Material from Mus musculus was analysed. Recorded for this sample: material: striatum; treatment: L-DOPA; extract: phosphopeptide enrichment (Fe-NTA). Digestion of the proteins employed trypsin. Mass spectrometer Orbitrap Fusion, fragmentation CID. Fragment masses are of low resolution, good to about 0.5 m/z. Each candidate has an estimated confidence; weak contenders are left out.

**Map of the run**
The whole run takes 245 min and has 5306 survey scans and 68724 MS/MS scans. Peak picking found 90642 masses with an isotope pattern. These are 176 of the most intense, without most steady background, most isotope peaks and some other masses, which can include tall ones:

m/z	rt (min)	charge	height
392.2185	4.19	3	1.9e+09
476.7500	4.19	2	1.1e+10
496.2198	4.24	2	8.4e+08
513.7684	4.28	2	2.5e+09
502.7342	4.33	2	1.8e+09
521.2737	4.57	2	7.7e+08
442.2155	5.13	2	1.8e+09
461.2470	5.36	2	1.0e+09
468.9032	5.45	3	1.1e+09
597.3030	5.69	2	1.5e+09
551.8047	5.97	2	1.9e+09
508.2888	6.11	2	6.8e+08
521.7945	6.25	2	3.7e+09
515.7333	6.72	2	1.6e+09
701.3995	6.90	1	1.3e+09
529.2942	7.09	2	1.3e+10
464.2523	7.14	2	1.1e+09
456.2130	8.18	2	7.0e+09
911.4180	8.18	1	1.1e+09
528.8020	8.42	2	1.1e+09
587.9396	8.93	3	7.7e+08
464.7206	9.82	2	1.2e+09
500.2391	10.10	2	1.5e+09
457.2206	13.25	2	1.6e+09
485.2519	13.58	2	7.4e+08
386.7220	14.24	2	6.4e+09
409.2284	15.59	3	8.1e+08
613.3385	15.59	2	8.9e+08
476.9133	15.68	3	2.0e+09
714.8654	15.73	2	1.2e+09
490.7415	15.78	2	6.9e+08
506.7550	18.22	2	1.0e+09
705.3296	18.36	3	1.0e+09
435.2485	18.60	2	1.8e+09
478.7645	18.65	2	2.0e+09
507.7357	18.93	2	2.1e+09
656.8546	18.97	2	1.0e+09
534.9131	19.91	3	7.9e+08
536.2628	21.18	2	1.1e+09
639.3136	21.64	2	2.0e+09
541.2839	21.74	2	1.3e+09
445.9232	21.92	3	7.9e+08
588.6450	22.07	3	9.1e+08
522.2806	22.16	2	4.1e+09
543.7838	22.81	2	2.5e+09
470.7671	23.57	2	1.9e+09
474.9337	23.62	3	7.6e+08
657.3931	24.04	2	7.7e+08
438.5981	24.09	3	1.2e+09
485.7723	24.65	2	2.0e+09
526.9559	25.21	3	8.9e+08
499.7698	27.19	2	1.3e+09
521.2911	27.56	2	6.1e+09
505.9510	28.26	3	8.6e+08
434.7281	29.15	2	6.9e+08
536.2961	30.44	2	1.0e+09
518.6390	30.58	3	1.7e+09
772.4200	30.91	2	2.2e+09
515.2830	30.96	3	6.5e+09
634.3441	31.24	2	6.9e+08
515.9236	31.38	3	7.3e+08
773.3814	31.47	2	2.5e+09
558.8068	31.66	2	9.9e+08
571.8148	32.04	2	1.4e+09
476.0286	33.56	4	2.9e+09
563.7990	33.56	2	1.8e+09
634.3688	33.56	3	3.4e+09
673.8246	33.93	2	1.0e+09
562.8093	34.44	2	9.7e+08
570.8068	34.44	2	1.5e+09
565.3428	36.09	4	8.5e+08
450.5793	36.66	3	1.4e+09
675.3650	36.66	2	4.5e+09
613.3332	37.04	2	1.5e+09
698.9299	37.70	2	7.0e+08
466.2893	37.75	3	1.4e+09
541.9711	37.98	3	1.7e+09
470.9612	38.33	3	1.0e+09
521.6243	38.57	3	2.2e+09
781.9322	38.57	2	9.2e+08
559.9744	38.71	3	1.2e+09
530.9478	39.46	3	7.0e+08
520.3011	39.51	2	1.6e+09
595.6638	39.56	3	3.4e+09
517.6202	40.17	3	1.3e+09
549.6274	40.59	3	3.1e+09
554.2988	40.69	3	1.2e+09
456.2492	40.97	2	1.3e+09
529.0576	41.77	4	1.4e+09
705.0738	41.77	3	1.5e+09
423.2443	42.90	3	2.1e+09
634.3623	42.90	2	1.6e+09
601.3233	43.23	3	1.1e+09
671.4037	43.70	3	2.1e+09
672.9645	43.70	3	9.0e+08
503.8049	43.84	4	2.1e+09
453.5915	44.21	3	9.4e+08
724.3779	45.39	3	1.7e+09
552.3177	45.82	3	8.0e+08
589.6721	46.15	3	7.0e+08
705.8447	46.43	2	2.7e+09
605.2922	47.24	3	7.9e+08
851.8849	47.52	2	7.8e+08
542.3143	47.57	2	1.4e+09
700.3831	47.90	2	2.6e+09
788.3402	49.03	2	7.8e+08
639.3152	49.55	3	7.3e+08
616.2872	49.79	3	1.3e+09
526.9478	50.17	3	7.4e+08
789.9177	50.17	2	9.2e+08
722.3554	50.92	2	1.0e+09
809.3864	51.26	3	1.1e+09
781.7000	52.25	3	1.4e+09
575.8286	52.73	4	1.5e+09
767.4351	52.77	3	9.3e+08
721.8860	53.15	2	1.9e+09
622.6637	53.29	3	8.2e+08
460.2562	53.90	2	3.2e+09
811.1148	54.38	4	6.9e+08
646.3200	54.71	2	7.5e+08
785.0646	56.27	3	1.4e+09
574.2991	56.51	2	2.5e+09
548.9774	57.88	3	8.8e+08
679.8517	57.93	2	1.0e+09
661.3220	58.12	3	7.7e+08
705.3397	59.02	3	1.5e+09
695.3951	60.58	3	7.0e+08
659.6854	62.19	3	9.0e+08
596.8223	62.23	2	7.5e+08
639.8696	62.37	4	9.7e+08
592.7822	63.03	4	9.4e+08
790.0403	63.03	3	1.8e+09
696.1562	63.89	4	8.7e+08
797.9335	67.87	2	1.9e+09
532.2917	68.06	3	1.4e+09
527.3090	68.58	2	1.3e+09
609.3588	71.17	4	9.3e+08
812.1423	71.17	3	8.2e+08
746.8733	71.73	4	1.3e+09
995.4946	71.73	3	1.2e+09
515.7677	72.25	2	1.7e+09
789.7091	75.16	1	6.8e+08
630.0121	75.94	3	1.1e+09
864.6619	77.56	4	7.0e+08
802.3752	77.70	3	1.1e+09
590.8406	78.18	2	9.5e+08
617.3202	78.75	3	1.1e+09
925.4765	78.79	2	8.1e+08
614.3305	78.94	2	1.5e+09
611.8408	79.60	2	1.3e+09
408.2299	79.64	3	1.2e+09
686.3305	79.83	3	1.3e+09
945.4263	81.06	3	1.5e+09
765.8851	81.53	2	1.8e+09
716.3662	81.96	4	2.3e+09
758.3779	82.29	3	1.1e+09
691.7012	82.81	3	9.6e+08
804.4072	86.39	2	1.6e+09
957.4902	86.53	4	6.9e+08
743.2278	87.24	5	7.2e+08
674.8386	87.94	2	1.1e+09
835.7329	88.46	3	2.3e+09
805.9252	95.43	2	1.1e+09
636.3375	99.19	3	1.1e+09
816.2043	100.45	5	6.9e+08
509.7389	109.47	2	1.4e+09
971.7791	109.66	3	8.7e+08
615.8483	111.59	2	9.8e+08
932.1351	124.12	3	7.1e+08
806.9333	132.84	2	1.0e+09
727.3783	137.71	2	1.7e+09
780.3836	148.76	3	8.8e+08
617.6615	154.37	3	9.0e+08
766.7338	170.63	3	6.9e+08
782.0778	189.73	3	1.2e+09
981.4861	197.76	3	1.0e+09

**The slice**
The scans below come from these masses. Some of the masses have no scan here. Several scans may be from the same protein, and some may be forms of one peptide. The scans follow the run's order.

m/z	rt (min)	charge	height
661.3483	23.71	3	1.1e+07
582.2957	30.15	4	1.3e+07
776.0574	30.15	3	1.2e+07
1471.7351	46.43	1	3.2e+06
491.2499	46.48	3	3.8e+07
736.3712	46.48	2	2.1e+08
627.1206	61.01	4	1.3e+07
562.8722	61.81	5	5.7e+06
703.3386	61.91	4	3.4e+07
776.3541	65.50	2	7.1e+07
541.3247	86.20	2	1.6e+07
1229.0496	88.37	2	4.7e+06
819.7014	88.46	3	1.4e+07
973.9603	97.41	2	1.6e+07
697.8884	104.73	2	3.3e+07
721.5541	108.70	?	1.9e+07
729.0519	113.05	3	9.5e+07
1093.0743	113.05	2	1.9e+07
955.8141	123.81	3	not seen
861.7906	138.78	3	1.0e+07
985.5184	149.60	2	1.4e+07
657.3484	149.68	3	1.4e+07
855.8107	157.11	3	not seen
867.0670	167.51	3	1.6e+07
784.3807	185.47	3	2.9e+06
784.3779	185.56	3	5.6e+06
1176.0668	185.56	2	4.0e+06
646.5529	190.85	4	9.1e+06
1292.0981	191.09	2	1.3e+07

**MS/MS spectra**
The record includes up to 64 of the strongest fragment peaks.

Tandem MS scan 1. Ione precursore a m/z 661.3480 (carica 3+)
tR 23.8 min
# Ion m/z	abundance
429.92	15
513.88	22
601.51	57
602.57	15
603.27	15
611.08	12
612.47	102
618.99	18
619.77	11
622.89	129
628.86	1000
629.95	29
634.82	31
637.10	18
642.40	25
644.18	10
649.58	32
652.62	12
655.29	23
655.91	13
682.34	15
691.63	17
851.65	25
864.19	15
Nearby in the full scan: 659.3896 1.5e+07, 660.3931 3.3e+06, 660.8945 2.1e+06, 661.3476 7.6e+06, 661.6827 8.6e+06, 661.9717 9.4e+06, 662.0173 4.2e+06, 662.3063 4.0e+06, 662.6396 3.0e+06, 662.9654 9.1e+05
Fragment matches: {"y3": 601.51, "y7++": 513.88, "b7++": 622.89, "b8-H3PO4++": 642.40, "parent-H3PO4+++": 628.86, "y3 isotope": 602.57}
Peptide: [TMT6plex]-SK[TMT6plex]S[Phospho]DNSSHPQK[TMT6plex]
Posterior probability: 45%
Runners-up: [TMT6plex]-S[Phospho]K[TMT6plex]SDNSSHPQK[TMT6plex] (35%)
Same sequence; the site is what is uncertain.
From: Sphingosine 1-phosphate receptor 1 (S1pr1, O08530), if the peptide is right

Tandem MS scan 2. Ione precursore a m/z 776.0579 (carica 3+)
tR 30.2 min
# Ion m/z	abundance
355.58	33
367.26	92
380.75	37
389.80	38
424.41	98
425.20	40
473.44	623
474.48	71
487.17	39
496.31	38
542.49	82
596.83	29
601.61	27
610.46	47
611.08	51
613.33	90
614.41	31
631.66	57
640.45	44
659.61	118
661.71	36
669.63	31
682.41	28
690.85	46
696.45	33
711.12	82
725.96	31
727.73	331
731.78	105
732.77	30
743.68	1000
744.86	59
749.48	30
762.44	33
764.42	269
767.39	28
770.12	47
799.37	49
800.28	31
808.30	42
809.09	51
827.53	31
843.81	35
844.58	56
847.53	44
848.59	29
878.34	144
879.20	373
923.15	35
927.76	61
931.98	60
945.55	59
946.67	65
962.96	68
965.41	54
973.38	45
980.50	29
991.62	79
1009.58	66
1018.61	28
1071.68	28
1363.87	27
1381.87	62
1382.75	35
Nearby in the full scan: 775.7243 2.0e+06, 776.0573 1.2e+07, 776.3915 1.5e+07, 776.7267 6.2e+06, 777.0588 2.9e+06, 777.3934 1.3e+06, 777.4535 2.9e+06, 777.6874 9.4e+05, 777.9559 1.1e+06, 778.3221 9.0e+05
Fragment matches: {"y2": 473.44, "y3": 640.45, "y6": 945.55, "y10++": 659.61, "y17++": 980.50, "b1": 367.26, "b8": 1009.58, "b12": 1381.87, "y3-H3PO4": 542.49, "y6-H3PO4++": 424.41, "y10-H3PO4++": 610.46, "b8-H2O": 991.62, "b16-H3PO4++": 878.34, "parent-H3PO4+++": 743.68, "y2 isotope": 474.48, "b12 isotope": 1382.75}
Peptide: [TMT6plex]-HPASAQSTPSSTPHAS[Phospho]PK[TMT6plex]
Posterior probability: 99%
Runners-up: none in contention
From: Putative monooxygenase p33MONOX (P33monox, Q9DBN4)

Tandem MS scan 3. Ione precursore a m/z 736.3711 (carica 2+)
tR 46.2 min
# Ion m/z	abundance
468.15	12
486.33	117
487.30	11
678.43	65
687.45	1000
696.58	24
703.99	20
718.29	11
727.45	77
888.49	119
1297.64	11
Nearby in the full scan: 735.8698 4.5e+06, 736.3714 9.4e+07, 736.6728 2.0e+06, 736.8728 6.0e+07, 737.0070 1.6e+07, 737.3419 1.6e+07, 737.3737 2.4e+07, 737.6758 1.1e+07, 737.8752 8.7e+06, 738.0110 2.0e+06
Fragment matches: {"y4": 486.33, "b11": 1297.64, "b8-H3PO4": 888.49, "parent-H3PO4++": 687.45, "parent-H2O++": 727.45, "y4 isotope": 487.30}
Peptide: [TMT6plex]-TATSASAS[Phospho]PTLR
Posterior probability: 35%
Runners-up: [TMT6plex]-TATS[Phospho]ASASPTLR (5%); [TMT6plex]-TATSAS[Phospho]ASPTLR (5%)
Same sequence; the site is what is uncertain.
From: Auxilin (Dnajc6, Q80TZ3), if the peptide is right

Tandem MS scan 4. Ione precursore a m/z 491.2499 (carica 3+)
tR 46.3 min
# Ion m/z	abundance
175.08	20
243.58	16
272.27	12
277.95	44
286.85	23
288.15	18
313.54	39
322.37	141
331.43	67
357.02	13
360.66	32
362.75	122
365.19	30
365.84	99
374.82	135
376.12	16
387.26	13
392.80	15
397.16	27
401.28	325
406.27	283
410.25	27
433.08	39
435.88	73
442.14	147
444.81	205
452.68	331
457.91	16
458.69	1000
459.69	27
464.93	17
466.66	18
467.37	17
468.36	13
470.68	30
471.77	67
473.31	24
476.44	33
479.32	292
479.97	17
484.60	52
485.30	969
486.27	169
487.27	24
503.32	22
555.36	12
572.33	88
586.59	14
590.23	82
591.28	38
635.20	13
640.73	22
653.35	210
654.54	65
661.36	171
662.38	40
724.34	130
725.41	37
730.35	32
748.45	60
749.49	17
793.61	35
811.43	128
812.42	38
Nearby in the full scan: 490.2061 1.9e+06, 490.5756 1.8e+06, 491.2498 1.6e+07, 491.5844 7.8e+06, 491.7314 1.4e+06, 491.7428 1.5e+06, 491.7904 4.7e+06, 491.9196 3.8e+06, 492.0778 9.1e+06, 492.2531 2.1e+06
Fragment matches: {"y1": 175.08, "y5": 653.35, "y6": 724.34, "y6++": 362.75, "y7": 811.43, "y7++": 406.27, "y8++": 442.14, "b3": 503.32, "b4": 590.23, "b5": 661.36, "b6": 748.45, "b6++": 374.82, "b7++": 410.25, "y5-H3PO4": 555.36, "b4-H2O": 572.33, "b6-H2O++": 365.84, "b7-H2O++": 401.28, "b8-H3PO4++": 444.81, "parent-H3PO4+++": 458.69, "b4 isotope": 591.28, "y5 isotope": 654.54, "b5 isotope": 662.38, "y6 isotope": 725.41, "b6 isotope": 749.49, "y7 isotope": 812.42}
Peptide: [TMT6plex]-TATSASAS[Phospho]PTLR
Posterior probability: 99%
Runners-up: none in contention
From: Auxilin (Dnajc6, Q80TZ3)

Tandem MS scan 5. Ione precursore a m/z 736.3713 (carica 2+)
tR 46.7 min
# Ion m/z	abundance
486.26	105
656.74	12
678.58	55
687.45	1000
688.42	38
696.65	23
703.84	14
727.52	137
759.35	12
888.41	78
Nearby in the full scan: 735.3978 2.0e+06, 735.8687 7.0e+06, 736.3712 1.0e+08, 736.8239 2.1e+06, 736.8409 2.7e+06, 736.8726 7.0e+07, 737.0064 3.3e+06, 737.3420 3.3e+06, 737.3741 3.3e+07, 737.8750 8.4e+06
Fragment matches: {"y4": 486.26, "b8-H3PO4": 888.41, "parent-H3PO4++": 687.45, "parent-H2O++": 727.52}
Peptide: [TMT6plex]-TATSASAS[Phospho]PTLR
Posterior probability: 35%
Runners-up: [TMT6plex]-TATS[Phospho]ASASPTLR (10%); [TMT6plex]-TATSAS[Phospho]ASPTLR (5%)
Same sequence; the site is what is uncertain.
From: Auxilin (Dnajc6, Q80TZ3), if the peptide is right

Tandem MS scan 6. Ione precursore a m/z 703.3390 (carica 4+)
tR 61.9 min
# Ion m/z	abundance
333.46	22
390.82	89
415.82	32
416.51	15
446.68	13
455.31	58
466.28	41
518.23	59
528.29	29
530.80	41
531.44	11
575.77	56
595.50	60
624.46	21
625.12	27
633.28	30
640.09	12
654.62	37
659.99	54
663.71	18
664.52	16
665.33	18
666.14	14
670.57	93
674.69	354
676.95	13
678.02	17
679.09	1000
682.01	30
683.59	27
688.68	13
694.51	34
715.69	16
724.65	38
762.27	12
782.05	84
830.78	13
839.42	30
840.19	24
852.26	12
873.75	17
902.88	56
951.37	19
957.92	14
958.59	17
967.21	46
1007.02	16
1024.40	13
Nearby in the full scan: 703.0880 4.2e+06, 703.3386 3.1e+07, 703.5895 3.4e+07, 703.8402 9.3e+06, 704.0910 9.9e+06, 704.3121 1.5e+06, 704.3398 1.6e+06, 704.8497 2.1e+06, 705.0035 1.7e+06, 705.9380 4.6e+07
Fragment matches: {"y3++": 415.82, "y4++": 466.28, "y5++": 530.80, "y6++": 595.50, "y7++": 659.99, "y8++": 724.65, "y9++": 782.05, "y10++": 839.42, "b3": 528.29, "b5++": 390.82, "b6++": 455.31, "y13-H3PO4++": 967.21, "b8-H3PO4++": 518.23, "b9-H3PO4++": 575.77, "b10-H3PO4++": 633.28, "parent-H3PO4++++": 679.09}
Peptide: [TMT6plex]-LANHDEGS[Phospho]DDEEEETPK[TMT6plex]K[TMT6plex]
Posterior probability: 99%
Runners-up: none in contention
From: Coiled-coil and C2 domain-containing protein 1A (Cc2d1a, Q8K1A6)

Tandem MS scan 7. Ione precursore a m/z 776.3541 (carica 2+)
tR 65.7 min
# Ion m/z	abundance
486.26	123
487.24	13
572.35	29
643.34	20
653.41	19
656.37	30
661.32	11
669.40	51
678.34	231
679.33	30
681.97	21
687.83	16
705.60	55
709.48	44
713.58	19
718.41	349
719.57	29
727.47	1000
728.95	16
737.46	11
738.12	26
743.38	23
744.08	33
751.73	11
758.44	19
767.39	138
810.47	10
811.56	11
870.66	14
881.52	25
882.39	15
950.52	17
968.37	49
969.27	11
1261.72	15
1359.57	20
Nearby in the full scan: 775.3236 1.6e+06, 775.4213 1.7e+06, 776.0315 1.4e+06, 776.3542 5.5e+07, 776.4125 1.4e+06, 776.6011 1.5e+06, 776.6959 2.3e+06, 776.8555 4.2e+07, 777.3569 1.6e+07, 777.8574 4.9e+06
Fragment matches: {"y4": 486.26, "b4-H3PO4": 572.35, "b5-H3PO4": 643.34, "b7-H2O": 881.52, "b8-H3PO4": 968.37, "b11-H2O": 1359.57, "parent-H3PO4++": 727.47, "parent-H2O++": 767.39, "y4 isotope": 487.24, "b8-H3PO4 isotope": 969.27}
Peptide: [TMT6plex]-T[Phospho]ATSASAS[Phospho]PTLR
Posterior probability: 45%
Runners-up: [TMT6plex]-TAT[Phospho]SASAS[Phospho]PTLR (25%); [TMT6plex]-TATS[Phospho]ASAS[Phospho]PTLR (15%); [TMT6plex]-T[Phospho]ATSAS[Phospho]ASPTLR (5%)
Same sequence; the site is what is uncertain.
From: Auxilin (Dnajc6, Q80TZ3)

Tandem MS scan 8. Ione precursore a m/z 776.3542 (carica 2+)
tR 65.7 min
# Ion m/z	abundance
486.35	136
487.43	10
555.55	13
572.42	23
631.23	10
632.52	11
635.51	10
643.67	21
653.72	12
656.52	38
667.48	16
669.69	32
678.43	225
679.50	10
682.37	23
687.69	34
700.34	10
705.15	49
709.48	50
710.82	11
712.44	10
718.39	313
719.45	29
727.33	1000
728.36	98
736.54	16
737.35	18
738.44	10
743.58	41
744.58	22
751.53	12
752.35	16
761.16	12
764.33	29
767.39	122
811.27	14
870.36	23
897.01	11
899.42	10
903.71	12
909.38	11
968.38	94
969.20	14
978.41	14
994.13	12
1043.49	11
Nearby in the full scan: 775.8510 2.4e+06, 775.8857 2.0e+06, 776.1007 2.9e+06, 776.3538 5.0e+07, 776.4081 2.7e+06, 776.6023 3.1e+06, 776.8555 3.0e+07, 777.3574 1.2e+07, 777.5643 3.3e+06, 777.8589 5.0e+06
Fragment matches: {"y4": 486.35, "b4-H3PO4": 572.42, "b8-H3PO4": 968.38, "parent-H3PO4++": 727.33, "parent-H2O++": 767.39, "y4 isotope": 487.43, "b8-H3PO4 isotope": 969.20}
Peptide: [TMT6plex]-T[Phospho]ATSASAS[Phospho]PTLR
Posterior probability: 65%
Runners-up: [TMT6plex]-TAT[Phospho]SASAS[Phospho]PTLR (15%); [TMT6plex]-TATS[Phospho]ASAS[Phospho]PTLR (15%)
Same sequence; the site is what is uncertain.
From: Auxilin (Dnajc6, Q80TZ3)

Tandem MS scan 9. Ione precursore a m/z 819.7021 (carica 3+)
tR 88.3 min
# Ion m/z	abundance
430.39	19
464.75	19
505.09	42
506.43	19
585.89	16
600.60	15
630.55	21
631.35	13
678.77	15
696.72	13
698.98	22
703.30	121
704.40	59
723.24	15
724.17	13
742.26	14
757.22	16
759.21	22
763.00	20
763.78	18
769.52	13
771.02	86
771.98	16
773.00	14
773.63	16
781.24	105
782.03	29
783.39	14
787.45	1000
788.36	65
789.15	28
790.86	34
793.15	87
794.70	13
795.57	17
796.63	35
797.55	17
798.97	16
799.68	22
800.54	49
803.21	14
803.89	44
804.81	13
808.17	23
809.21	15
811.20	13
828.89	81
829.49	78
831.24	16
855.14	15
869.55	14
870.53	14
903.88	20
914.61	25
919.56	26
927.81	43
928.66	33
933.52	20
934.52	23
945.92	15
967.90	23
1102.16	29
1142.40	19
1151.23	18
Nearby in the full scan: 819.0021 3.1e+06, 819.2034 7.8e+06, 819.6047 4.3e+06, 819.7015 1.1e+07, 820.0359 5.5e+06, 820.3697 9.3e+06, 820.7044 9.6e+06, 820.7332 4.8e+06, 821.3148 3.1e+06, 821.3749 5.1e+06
Fragment matches: {"y6": 630.55, "y7": 759.21, "y9": 933.52, "y15++": 828.89, "b2": 505.09, "b9++": 698.98, "b4-H3PO4": 703.30, "parent-H3PO4+++": 787.45, "b4-H3PO4 isotope": 704.40}
Peptide: [TMT6plex]-C[Carbamidomethyl]DES[Phospho]PNREVQSSEAEALAR
Posterior probability: 99%
Runners-up: none in contention
From: GTP-binding protein Di-Ras2 (Diras2, Q5PR73)

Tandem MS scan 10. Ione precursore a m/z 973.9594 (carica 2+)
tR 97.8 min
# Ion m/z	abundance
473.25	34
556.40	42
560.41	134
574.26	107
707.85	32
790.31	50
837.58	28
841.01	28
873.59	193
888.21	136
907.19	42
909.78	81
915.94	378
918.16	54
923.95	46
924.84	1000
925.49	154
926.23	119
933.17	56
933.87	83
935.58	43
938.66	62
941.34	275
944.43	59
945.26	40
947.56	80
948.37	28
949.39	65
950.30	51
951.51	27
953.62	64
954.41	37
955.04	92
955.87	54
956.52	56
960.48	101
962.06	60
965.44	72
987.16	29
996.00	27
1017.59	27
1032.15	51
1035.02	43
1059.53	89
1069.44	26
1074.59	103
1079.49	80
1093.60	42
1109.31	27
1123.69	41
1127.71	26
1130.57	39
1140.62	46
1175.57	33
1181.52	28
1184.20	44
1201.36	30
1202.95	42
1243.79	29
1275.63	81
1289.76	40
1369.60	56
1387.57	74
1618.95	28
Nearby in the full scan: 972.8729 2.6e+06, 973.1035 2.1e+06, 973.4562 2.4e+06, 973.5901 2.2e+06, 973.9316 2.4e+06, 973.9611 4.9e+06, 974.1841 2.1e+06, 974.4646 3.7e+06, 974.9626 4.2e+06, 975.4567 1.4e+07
Fragment matches: {"y3": 560.41, "y6": 873.59, "y7": 1059.53, "y9": 1275.63, "b6": 888.21, "b7": 1074.59, "b10": 1387.57, "b4-H3PO4": 574.26, "b6-H3PO4": 790.31, "b10-H2O": 1369.60, "parent-H3PO4++": 924.84}
Peptide: [TMT6plex]-TSSS[Phospho]SEWPSEPSK[TMT6plex]
Posterior probability: 30%
Runners-up: [TMT6plex]-TS[Phospho]SSSEWPSEPSK[TMT6plex] (25%); [TMT6plex]-TSS[Phospho]SSEWPSEPSK[TMT6plex] (20%); [TMT6plex]-T[Phospho]SSSSEWPSEPSK[TMT6plex] (10%)
Same sequence; the site is what is uncertain.
From: Rho guanine nucleotide exchange factor TIAM2 (Tiam2, Q6ZPF3)

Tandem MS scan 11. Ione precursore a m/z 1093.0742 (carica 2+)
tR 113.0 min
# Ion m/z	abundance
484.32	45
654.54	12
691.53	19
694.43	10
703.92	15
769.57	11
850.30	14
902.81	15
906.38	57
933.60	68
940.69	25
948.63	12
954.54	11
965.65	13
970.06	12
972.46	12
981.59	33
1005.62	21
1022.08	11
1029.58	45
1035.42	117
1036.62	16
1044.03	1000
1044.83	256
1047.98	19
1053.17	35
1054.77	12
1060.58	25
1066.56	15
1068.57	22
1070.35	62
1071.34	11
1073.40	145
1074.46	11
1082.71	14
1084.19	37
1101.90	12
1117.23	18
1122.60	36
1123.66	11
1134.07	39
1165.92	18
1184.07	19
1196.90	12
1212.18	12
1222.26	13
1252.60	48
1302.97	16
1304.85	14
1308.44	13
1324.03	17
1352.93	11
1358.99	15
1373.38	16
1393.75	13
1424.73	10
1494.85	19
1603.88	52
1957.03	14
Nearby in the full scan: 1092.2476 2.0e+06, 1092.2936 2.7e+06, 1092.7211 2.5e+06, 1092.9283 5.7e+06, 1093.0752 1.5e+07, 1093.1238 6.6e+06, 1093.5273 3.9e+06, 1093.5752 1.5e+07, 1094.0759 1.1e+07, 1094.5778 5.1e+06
Fragment matches: {"y7": 933.60, "y11": 1603.88, "b7": 1252.60, "b3-H3PO4": 484.32, "parent-H3PO4++": 1044.03, "parent-H2O++": 1084.19}
Peptide: [TMT6plex]-QGS[Phospho]PTK[TMT6plex]DIEIQFQR
Posterior probability: 90%
Runners-up: none in contention
From: Rho guanine nucleotide exchange factor TIAM2 (Tiam2, Q6ZPF3)

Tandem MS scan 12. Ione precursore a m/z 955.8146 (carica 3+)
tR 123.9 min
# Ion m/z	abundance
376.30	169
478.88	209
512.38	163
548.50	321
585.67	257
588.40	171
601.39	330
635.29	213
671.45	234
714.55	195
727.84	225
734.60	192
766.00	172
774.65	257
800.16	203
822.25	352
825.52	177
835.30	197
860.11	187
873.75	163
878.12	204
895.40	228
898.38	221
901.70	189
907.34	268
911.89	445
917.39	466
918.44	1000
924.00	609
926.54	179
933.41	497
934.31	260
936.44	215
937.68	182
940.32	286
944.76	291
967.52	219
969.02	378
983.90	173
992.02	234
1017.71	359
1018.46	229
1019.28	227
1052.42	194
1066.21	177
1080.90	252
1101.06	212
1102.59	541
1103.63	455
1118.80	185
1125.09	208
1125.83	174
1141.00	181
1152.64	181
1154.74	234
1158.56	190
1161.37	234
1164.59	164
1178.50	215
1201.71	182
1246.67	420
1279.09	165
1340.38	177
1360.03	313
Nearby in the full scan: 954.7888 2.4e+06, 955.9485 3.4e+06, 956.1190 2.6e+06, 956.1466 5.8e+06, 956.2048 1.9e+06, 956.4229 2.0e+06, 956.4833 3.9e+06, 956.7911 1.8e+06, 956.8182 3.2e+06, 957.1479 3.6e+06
Fragment matches: no assignments
Peptide: unknown

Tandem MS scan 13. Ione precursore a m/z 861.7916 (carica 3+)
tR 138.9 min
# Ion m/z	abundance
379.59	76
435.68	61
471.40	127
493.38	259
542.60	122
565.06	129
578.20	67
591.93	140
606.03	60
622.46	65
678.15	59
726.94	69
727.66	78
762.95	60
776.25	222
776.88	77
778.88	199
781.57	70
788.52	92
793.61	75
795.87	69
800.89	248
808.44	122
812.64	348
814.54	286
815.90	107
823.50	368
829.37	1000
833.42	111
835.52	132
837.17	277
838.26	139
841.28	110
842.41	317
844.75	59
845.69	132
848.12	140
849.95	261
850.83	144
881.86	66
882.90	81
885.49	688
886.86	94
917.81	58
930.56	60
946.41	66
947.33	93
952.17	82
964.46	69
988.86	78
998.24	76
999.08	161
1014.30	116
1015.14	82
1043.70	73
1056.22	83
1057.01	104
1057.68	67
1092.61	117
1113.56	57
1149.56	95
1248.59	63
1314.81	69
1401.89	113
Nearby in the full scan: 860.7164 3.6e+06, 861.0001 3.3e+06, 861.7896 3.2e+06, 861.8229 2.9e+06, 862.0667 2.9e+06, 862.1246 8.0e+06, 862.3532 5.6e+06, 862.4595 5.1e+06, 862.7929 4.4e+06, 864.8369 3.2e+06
Fragment matches: {"y5": 471.40, "y8": 788.52, "y9": 885.49, "y11": 1113.56, "y13": 1314.81, "y14": 1401.89, "y16++": 808.44, "y19++": 999.08, "b15++": 1057.01, "b3-H3PO4++": 379.59, "b4-H3PO4++": 435.68, "b5-H3PO4++": 493.38, "b11-H3PO4++": 800.89, "b16-H3PO4++": 1043.70, "b5++ or b6-H3PO4++": 542.60, "b6++ or y12-H2O++": 591.93, "b11-H2O++ or b11-NH3++": 841.28, "b11++ or b12-H3PO4++": 849.95, "parent-H3PO4+++": 829.37}
Peptide: [TMT6plex]-K[TMT6plex]TS[Phospho]LDVSNSVEPGFLAPGAR
Posterior probability: 70%
Runners-up: [TMT6plex]-K[TMT6plex]T[Phospho]SLDVSNSVEPGFLAPGAR (30%)
Same sequence; the site is what is uncertain.
From: Neuron navigator 1 (Nav1, Q8CH77)

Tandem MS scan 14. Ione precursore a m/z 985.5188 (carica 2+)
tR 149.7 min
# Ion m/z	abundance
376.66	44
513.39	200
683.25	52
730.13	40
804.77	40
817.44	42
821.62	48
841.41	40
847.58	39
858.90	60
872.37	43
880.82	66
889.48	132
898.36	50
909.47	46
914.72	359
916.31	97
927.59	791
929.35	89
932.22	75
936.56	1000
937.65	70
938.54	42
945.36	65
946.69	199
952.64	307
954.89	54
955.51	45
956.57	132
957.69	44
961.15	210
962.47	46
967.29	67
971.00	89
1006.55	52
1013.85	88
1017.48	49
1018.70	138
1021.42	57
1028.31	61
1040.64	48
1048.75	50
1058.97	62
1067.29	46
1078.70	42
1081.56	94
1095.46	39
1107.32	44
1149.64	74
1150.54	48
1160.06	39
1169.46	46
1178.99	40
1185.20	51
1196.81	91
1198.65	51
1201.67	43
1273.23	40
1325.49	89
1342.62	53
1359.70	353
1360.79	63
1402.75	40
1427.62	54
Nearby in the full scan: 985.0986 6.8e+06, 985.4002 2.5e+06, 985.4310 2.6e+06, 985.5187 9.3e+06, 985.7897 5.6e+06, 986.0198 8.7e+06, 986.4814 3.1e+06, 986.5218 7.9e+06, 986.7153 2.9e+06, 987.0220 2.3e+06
Fragment matches: {"y6": 889.48, "y7": 1018.70, "y8": 1149.64, "y10": 1359.70, "b5": 821.62, "b6": 952.64, "b7": 1081.56, "b3-H3PO4": 513.39, "parent-H3PO4++": 936.56, "y8 isotope": 1150.54, "y10 isotope": 1360.79}
Peptide: [TMT6plex]-ITS[Phospho]PLMEPSSIEK[TMT6plex]
Posterior probability: 90%
Runners-up: [TMT6plex]-IT[Phospho]SPLMEPSSIEK[TMT6plex] (5%)
Same sequence; the site is what is uncertain.
From: Proteasome subunit alpha type-5 (Psma5, Q9Z2U1)

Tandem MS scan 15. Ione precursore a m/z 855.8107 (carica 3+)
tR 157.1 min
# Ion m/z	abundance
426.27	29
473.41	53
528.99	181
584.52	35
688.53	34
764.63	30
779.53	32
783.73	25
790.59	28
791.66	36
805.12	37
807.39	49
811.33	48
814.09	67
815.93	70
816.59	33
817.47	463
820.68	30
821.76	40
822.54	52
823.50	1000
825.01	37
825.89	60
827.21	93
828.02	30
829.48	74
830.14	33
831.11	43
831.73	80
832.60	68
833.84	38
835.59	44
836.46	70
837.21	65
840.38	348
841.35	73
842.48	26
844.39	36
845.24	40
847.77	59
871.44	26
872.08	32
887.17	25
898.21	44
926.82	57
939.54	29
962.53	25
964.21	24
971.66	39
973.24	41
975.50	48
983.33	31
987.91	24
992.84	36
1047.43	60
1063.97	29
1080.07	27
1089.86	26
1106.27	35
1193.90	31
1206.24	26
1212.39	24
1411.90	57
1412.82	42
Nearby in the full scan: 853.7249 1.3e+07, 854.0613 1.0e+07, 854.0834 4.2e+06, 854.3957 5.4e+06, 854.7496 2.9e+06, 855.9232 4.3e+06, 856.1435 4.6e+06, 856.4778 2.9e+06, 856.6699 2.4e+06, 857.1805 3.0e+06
Fragment matches: no assignments
Peptide: no peptide assigned

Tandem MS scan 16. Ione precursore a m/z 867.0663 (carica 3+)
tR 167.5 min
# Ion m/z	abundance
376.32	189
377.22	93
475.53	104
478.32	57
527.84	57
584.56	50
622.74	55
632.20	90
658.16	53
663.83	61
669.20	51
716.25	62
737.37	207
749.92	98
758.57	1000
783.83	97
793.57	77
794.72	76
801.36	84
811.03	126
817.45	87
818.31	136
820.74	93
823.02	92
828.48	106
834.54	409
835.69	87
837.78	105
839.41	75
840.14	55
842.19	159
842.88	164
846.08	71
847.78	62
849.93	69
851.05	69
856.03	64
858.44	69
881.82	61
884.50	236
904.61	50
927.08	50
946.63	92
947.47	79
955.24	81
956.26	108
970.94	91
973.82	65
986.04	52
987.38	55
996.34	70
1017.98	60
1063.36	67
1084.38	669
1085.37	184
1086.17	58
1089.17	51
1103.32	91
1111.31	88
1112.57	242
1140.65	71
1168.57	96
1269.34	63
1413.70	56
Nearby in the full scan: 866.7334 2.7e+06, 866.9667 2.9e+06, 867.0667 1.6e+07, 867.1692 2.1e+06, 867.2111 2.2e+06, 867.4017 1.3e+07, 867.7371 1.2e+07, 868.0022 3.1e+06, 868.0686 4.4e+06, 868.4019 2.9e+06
Fragment matches: {"y1": 376.32, "y2": 475.53, "y4": 737.37, "y5": 884.50, "y7++": 527.84, "y9": 1168.57, "y12++": 758.57, "y13++": 823.02, "b7": 955.24, "b8": 1084.38, "b11++": 716.25, "b15++": 858.44, "b19++ or y18-H2O++": 1112.57, "parent-H3PO4+++": 834.54, "b8 isotope": 1085.37}
Peptide: [TMT6plex]-GASS[Phospho]PDMEPSYGGGLFDM[Oxidation]VK[TMT6plex]
Posterior probability: 80%
Runners-up: [TMT6plex]-GAS[Phospho]SPDMEPSYGGGLFDM[Oxidation]VK[TMT6plex] (15%)
Same sequence; the site is what is uncertain.
From: Auxilin (Dnajc6, Q80TZ3)

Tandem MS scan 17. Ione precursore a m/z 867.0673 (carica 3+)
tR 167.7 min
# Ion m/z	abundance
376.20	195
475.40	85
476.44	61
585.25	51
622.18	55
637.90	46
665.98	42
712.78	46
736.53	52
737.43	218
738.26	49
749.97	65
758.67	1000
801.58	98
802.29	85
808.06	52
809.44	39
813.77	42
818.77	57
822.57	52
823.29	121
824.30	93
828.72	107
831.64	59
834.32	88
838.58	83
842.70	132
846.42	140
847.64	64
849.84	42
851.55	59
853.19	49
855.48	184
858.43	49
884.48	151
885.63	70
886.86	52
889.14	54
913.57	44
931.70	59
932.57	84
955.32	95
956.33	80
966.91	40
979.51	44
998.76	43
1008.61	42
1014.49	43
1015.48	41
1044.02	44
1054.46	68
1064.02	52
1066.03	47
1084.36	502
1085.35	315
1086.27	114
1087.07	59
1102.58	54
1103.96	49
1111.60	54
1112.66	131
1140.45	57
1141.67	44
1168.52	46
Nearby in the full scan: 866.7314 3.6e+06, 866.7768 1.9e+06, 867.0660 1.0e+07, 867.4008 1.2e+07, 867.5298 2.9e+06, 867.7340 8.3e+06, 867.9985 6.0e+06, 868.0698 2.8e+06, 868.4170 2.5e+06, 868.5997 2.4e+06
Fragment matches: {"y1": 376.20, "y2": 475.40, "y4": 737.43, "y5": 884.48, "y8": 1111.60, "y9": 1168.52, "y12++": 758.67, "y13++": 823.29, "b7": 955.32, "b8": 1084.36, "b14++": 801.58, "b15++": 858.43, "y6-H2O": 979.51, "b15-H3PO4++": 809.44, "b19++ or y18-H2O++": 1112.66, "parent-H3PO4+++": 834.32, "y4 isotope": 738.26, "y5 isotope": 885.63, "b8 isotope": 1085.35}
Peptide: [TMT6plex]-GASS[Phospho]PDMEPSYGGGLFDM[Oxidation]VK[TMT6plex]
Posterior probability: 80%
Runners-up: [TMT6plex]-GAS[Phospho]SPDMEPSYGGGLFDM[Oxidation]VK[TMT6plex] (15%)
Same sequence; the site is what is uncertain.
From: Auxilin (Dnajc6, Q80TZ3)

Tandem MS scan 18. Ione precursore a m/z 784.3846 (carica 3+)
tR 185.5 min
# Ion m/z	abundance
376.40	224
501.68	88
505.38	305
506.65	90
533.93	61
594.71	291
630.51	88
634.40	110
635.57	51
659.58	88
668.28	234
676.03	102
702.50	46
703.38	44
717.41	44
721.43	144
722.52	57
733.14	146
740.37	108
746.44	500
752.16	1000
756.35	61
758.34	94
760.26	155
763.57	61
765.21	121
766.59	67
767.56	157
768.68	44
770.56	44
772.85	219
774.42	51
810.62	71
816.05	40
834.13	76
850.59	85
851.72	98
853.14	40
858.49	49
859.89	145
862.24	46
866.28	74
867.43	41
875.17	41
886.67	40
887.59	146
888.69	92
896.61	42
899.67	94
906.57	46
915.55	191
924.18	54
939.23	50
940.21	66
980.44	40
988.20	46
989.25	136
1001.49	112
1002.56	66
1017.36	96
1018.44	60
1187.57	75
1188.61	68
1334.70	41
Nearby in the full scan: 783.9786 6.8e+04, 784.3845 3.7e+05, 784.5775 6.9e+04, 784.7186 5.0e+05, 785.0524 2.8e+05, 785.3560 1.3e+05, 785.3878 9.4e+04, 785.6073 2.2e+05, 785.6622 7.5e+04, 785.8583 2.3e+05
Fragment matches: {"y1": 376.40, "y2": 505.38, "y3": 634.40, "y4": 721.43, "y6": 1017.36, "y8++": 676.03, "y9++": 733.14, "b4": 630.51, "b5": 717.41, "b6": 774.42, "b7": 887.59, "b8": 1001.49, "b8++": 501.68, "b9": 1187.57, "b9++": 594.71, "b10": 1334.70, "b10++": 668.28, "b12++": 816.05, "b14++": 924.18, "y7-H3PO4++": 533.93, "y10-H3PO4++": 740.37, "b6-H2O": 756.35, "b11-H3PO4++": 702.50, "b13-H3PO4++": 810.62, "b14-H3PO4++": 875.17, "a6": 746.44, "y5 or b13-H2O++": 850.59, "parent-H3PO4+++": 752.16, "y3 isotope": 635.57, "y4 isotope": 722.52, "b7 isotope": 888.69, "b8 isotope": 1002.56, "y6 isotope": 1018.44, "b9 isotope": 1188.61}
Peptide: [TMT6plex]-SLAESGLNWFS[Phospho]ESEEK[TMT6plex]
Posterior probability: 90%
Runners-up: none in contention
From: Neuron navigator 1 (Nav1, Q8CH77)

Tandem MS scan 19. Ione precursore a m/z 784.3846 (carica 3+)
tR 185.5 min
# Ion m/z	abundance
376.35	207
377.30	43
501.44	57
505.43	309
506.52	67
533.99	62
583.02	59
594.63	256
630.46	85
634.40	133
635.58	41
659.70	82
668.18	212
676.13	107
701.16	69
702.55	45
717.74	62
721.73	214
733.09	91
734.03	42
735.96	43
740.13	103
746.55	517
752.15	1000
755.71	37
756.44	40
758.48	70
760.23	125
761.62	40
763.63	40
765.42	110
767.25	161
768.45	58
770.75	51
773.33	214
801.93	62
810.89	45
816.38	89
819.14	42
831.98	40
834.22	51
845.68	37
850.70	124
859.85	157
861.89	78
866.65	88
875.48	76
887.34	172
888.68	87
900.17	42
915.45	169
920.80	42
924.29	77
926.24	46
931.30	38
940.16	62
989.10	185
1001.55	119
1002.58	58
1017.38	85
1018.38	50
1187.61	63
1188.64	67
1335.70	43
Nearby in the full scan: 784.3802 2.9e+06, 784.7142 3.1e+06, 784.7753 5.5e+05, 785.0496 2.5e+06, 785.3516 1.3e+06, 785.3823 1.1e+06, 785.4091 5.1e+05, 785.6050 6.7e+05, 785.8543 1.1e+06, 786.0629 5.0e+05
Same precursor as scan 18 and at about the same time. The peaks in common include scan 18's b9++, b10++, y1, y2, y3, y6, y8++ and y9++.
Fragment matches: {"y1": 376.35, "y2": 505.43, "y3": 634.40, "y6": 1017.38, "y8++": 676.13, "y9++": 733.09, "y13++": 926.24, "b4": 630.46, "b7": 887.34, "b8": 1001.55, "b9": 1187.61, "b9++": 594.63, "b10++": 668.18, "b13++": 859.85, "y7-H3PO4++": 533.99, "b6-H2O": 756.44, "b11-H3PO4++": 702.55, "b12-H3PO4++": 767.25, "a6": 746.55, "b13-H2O++ or y5": 850.70, "parent-H3PO4+++": 752.15, "y1 isotope": 377.30, "y2 isotope": 506.52, "y3 isotope": 635.58, "b8 isotope": 1002.58, "y6 isotope": 1018.38}
Peptide: [TMT6plex]-SLAESGLNWFS[Phospho]ESEEK[TMT6plex]
Posterior probability: 90%
Runners-up: none in contention
From: Neuron navigator 1 (Nav1, Q8CH77)

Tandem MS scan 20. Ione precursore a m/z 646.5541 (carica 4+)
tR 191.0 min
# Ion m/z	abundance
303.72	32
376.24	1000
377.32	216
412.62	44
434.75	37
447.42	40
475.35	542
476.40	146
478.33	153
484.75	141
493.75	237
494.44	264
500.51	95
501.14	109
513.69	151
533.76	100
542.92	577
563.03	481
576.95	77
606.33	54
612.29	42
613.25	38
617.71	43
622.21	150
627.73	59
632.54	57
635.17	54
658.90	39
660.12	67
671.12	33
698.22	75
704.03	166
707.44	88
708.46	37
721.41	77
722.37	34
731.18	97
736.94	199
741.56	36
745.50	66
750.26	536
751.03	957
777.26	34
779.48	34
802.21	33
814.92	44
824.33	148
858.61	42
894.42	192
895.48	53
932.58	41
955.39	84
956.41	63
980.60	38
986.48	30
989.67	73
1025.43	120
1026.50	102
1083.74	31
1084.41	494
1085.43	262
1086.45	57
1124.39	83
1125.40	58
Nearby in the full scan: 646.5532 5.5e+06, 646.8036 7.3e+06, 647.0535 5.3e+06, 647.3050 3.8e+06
Fragment matches: {"y1": 376.24, "y2": 475.35, "y3": 606.33, "y3++": 303.72, "y4": 721.41, "y5++": 434.75, "y9++": 576.95, "y12++": 750.26, "y13++": 814.92, "b4": 612.29, "b6": 824.33, "b7": 955.39, "b7++": 478.33, "b8": 1084.41, "b8++": 542.92, "b11-H2O++": 707.44, "parent-H3PO4++++": 622.21, "y1 isotope": 377.32, "y2 isotope": 476.40, "y4 isotope": 722.37, "b7 isotope": 956.41, "b8 isotope": 1085.43}
Peptide: [TMT6plex]-GASS[Phospho]PDMEPSYGGGLFDMVK[TMT6plex]
Posterior probability: 75%
Runners-up: [TMT6plex]-GAS[Phospho]SPDMEPSYGGGLFDMVK[TMT6plex] (20%)
Same sequence; the site is what is uncertain.
From: Auxilin (Dnajc6, Q80TZ3)

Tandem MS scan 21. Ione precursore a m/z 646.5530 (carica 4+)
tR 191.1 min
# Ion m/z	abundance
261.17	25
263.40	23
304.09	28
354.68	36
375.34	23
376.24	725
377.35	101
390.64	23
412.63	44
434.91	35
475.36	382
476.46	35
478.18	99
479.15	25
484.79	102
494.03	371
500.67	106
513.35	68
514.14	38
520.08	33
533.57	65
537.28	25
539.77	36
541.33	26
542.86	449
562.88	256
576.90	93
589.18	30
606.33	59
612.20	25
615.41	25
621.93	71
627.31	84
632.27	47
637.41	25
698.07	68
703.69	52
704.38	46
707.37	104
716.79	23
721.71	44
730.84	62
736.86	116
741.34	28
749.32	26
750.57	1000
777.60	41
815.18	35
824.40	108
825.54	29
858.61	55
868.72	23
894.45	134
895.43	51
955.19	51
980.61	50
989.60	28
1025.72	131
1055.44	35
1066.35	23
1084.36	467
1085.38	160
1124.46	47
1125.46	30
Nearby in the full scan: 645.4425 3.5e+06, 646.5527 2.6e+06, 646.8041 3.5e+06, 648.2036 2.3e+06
Fragment matches: {"y1": 376.24, "y2": 475.36, "y3": 606.33, "y9++": 576.90, "y12++": 750.57, "b4": 612.20, "b6": 824.40, "b7++": 478.18, "b8": 1084.36, "b8++": 542.86, "y4-NH3": 704.38, "b8-H2O": 1066.35, "b11-H2O++": 707.37, "y1 isotope": 377.35, "y2 isotope": 476.46, "b6 isotope": 825.54, "b8 isotope": 1085.38}
Peptide: [TMT6plex]-GASS[Phospho]PDMEPSYGGGLFDMVK[TMT6plex]
Posterior probability: 75%
Runners-up: [TMT6plex]-GAS[Phospho]SPDMEPSYGGGLFDMVK[TMT6plex] (25%)
Same sequence; the site is what is uncertain.
From: Auxilin (Dnajc6, Q80TZ3)

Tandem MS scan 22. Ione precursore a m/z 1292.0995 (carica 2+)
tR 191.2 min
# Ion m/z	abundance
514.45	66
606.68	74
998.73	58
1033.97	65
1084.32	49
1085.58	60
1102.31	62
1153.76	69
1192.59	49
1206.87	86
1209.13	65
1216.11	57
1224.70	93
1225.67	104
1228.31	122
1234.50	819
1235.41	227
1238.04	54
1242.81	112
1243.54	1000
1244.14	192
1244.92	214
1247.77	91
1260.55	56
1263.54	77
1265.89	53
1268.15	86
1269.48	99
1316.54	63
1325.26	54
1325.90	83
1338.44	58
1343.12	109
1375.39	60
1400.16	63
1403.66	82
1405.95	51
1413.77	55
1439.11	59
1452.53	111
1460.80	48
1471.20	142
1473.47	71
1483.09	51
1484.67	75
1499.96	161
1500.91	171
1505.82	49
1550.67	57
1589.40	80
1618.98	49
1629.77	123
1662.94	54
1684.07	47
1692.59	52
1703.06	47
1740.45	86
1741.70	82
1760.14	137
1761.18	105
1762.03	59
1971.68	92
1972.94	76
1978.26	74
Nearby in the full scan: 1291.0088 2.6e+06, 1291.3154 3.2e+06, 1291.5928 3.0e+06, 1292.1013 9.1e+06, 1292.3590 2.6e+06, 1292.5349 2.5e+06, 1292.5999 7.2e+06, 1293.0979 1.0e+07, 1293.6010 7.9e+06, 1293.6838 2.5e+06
Fragment matches: {"y12": 1499.96, "y16": 1971.68, "b8": 1084.32, "b4-H3PO4": 514.45, "parent-H3PO4++": 1243.54, "y12 isotope": 1500.91}
Peptide: [TMT6plex]-GASS[Phospho]PDMEPSYGGGLFDMVK[TMT6plex]
Posterior probability: 75%
Runners-up: [TMT6plex]-GAS[Phospho]SPDMEPSYGGGLFDMVK[TMT6plex] (15%)
Same sequence; the site is what is uncertain.
From: Auxilin (Dnajc6, Q80TZ3)

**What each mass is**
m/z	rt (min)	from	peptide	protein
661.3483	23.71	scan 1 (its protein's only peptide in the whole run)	[TMT6plex]-SK[TMT6plex]S[Phospho]DNSSHPQK[TMT6plex] (only a guess)	S1pr1, if the peptide is right (rests on one peptide)
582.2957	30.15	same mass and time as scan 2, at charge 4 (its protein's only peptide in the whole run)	[TMT6plex]-HPASAQSTPSSTPHAS[Phospho]PK[TMT6plex]	P33monox (rests on one peptide)
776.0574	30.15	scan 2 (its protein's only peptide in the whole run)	[TMT6plex]-HPASAQSTPSSTPHAS[Phospho]PK[TMT6plex]	P33monox (rests on one peptide)
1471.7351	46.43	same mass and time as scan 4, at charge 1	[TMT6plex]-TATSASAS[Phospho]PTLR	Dnajc6
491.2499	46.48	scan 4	[TMT6plex]-TATSASAS[Phospho]PTLR	Dnajc6
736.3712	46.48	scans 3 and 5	[TMT6plex]-TATSASAS[Phospho]PTLR (only a guess)	Dnajc6, if the peptide is right
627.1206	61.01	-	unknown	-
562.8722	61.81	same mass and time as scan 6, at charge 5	[TMT6plex]-LANHDEGS[Phospho]DDEEEETPK[TMT6plex]K[TMT6plex]	Cc2d1a
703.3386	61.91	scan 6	[TMT6plex]-LANHDEGS[Phospho]DDEEEETPK[TMT6plex]K[TMT6plex]	Cc2d1a
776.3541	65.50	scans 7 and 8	[TMT6plex]-T[Phospho]ATSASAS[Phospho]PTLR (site uncertain)	Dnajc6
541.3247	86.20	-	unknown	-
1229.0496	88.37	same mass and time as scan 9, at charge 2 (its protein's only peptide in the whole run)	[TMT6plex]-C[Carbamidomethyl]DES[Phospho]PNREVQSSEAEALAR	Diras2 (rests on one peptide)
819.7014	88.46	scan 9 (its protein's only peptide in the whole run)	[TMT6plex]-C[Carbamidomethyl]DES[Phospho]PNREVQSSEAEALAR	Diras2 (rests on one peptide)
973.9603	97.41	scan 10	[TMT6plex]-TSSS[Phospho]SEWPSEPSK[TMT6plex] (site uncertain)	Tiam2
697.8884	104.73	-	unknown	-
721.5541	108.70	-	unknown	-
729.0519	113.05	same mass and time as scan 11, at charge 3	[TMT6plex]-QGS[Phospho]PTK[TMT6plex]DIEIQFQR	Tiam2
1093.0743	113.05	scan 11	[TMT6plex]-QGS[Phospho]PTK[TMT6plex]DIEIQFQR	Tiam2
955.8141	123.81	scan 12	unknown	-
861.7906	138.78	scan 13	[TMT6plex]-K[TMT6plex]TS[Phospho]LDVSNSVEPGFLAPGAR (site uncertain)	Nav1
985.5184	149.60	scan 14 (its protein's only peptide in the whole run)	[TMT6plex]-ITS[Phospho]PLMEPSSIEK[TMT6plex] (site uncertain)	Psma5 (rests on one peptide)
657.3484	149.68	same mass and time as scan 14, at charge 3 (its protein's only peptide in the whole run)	[TMT6plex]-ITS[Phospho]PLMEPSSIEK[TMT6plex] (site uncertain)	Psma5 (rests on one peptide)
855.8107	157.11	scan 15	unknown	-
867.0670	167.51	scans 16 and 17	[TMT6plex]-GASS[Phospho]PDMEPSYGGGLFDM[Oxidation]VK[TMT6plex] (site uncertain)	Dnajc6
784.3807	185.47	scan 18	[TMT6plex]-SLAESGLNWFS[Phospho]ESEEK[TMT6plex]	Nav1
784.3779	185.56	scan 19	[TMT6plex]-SLAESGLNWFS[Phospho]ESEEK[TMT6plex]	Nav1
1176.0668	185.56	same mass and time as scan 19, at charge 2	[TMT6plex]-SLAESGLNWFS[Phospho]ESEEK[TMT6plex]	Nav1
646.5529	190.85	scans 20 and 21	[TMT6plex]-GASS[Phospho]PDMEPSYGGGLFDMVK[TMT6plex] (site uncertain)	Dnajc6
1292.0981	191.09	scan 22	[TMT6plex]-GASS[Phospho]PDMEPSYGGGLFDMVK[TMT6plex] (site uncertain)	Dnajc6

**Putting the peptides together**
- Scans 4, 7, 8, 16, 17, 20, 21 and 22: 2 peptides of Auxilin (Dnajc6, Q80TZ3). These scans cover residues 33-52 and 588-599 of its 938 residues. Scans 3 and 5 may belong here too.
- Scans 10 and 11: 2 peptides of Rho guanine nucleotide exchange factor TIAM2 (Tiam2, Q6ZPF3). These scans cover residues 1521-1533 and 1602-1615 of its 1715 residues.
- Scans 13, 18 and 19: 2 peptides of Neuron navigator 1 (Nav1, Q8CH77). These scans cover residues 467-482 and 649-668 of its 1875 residues.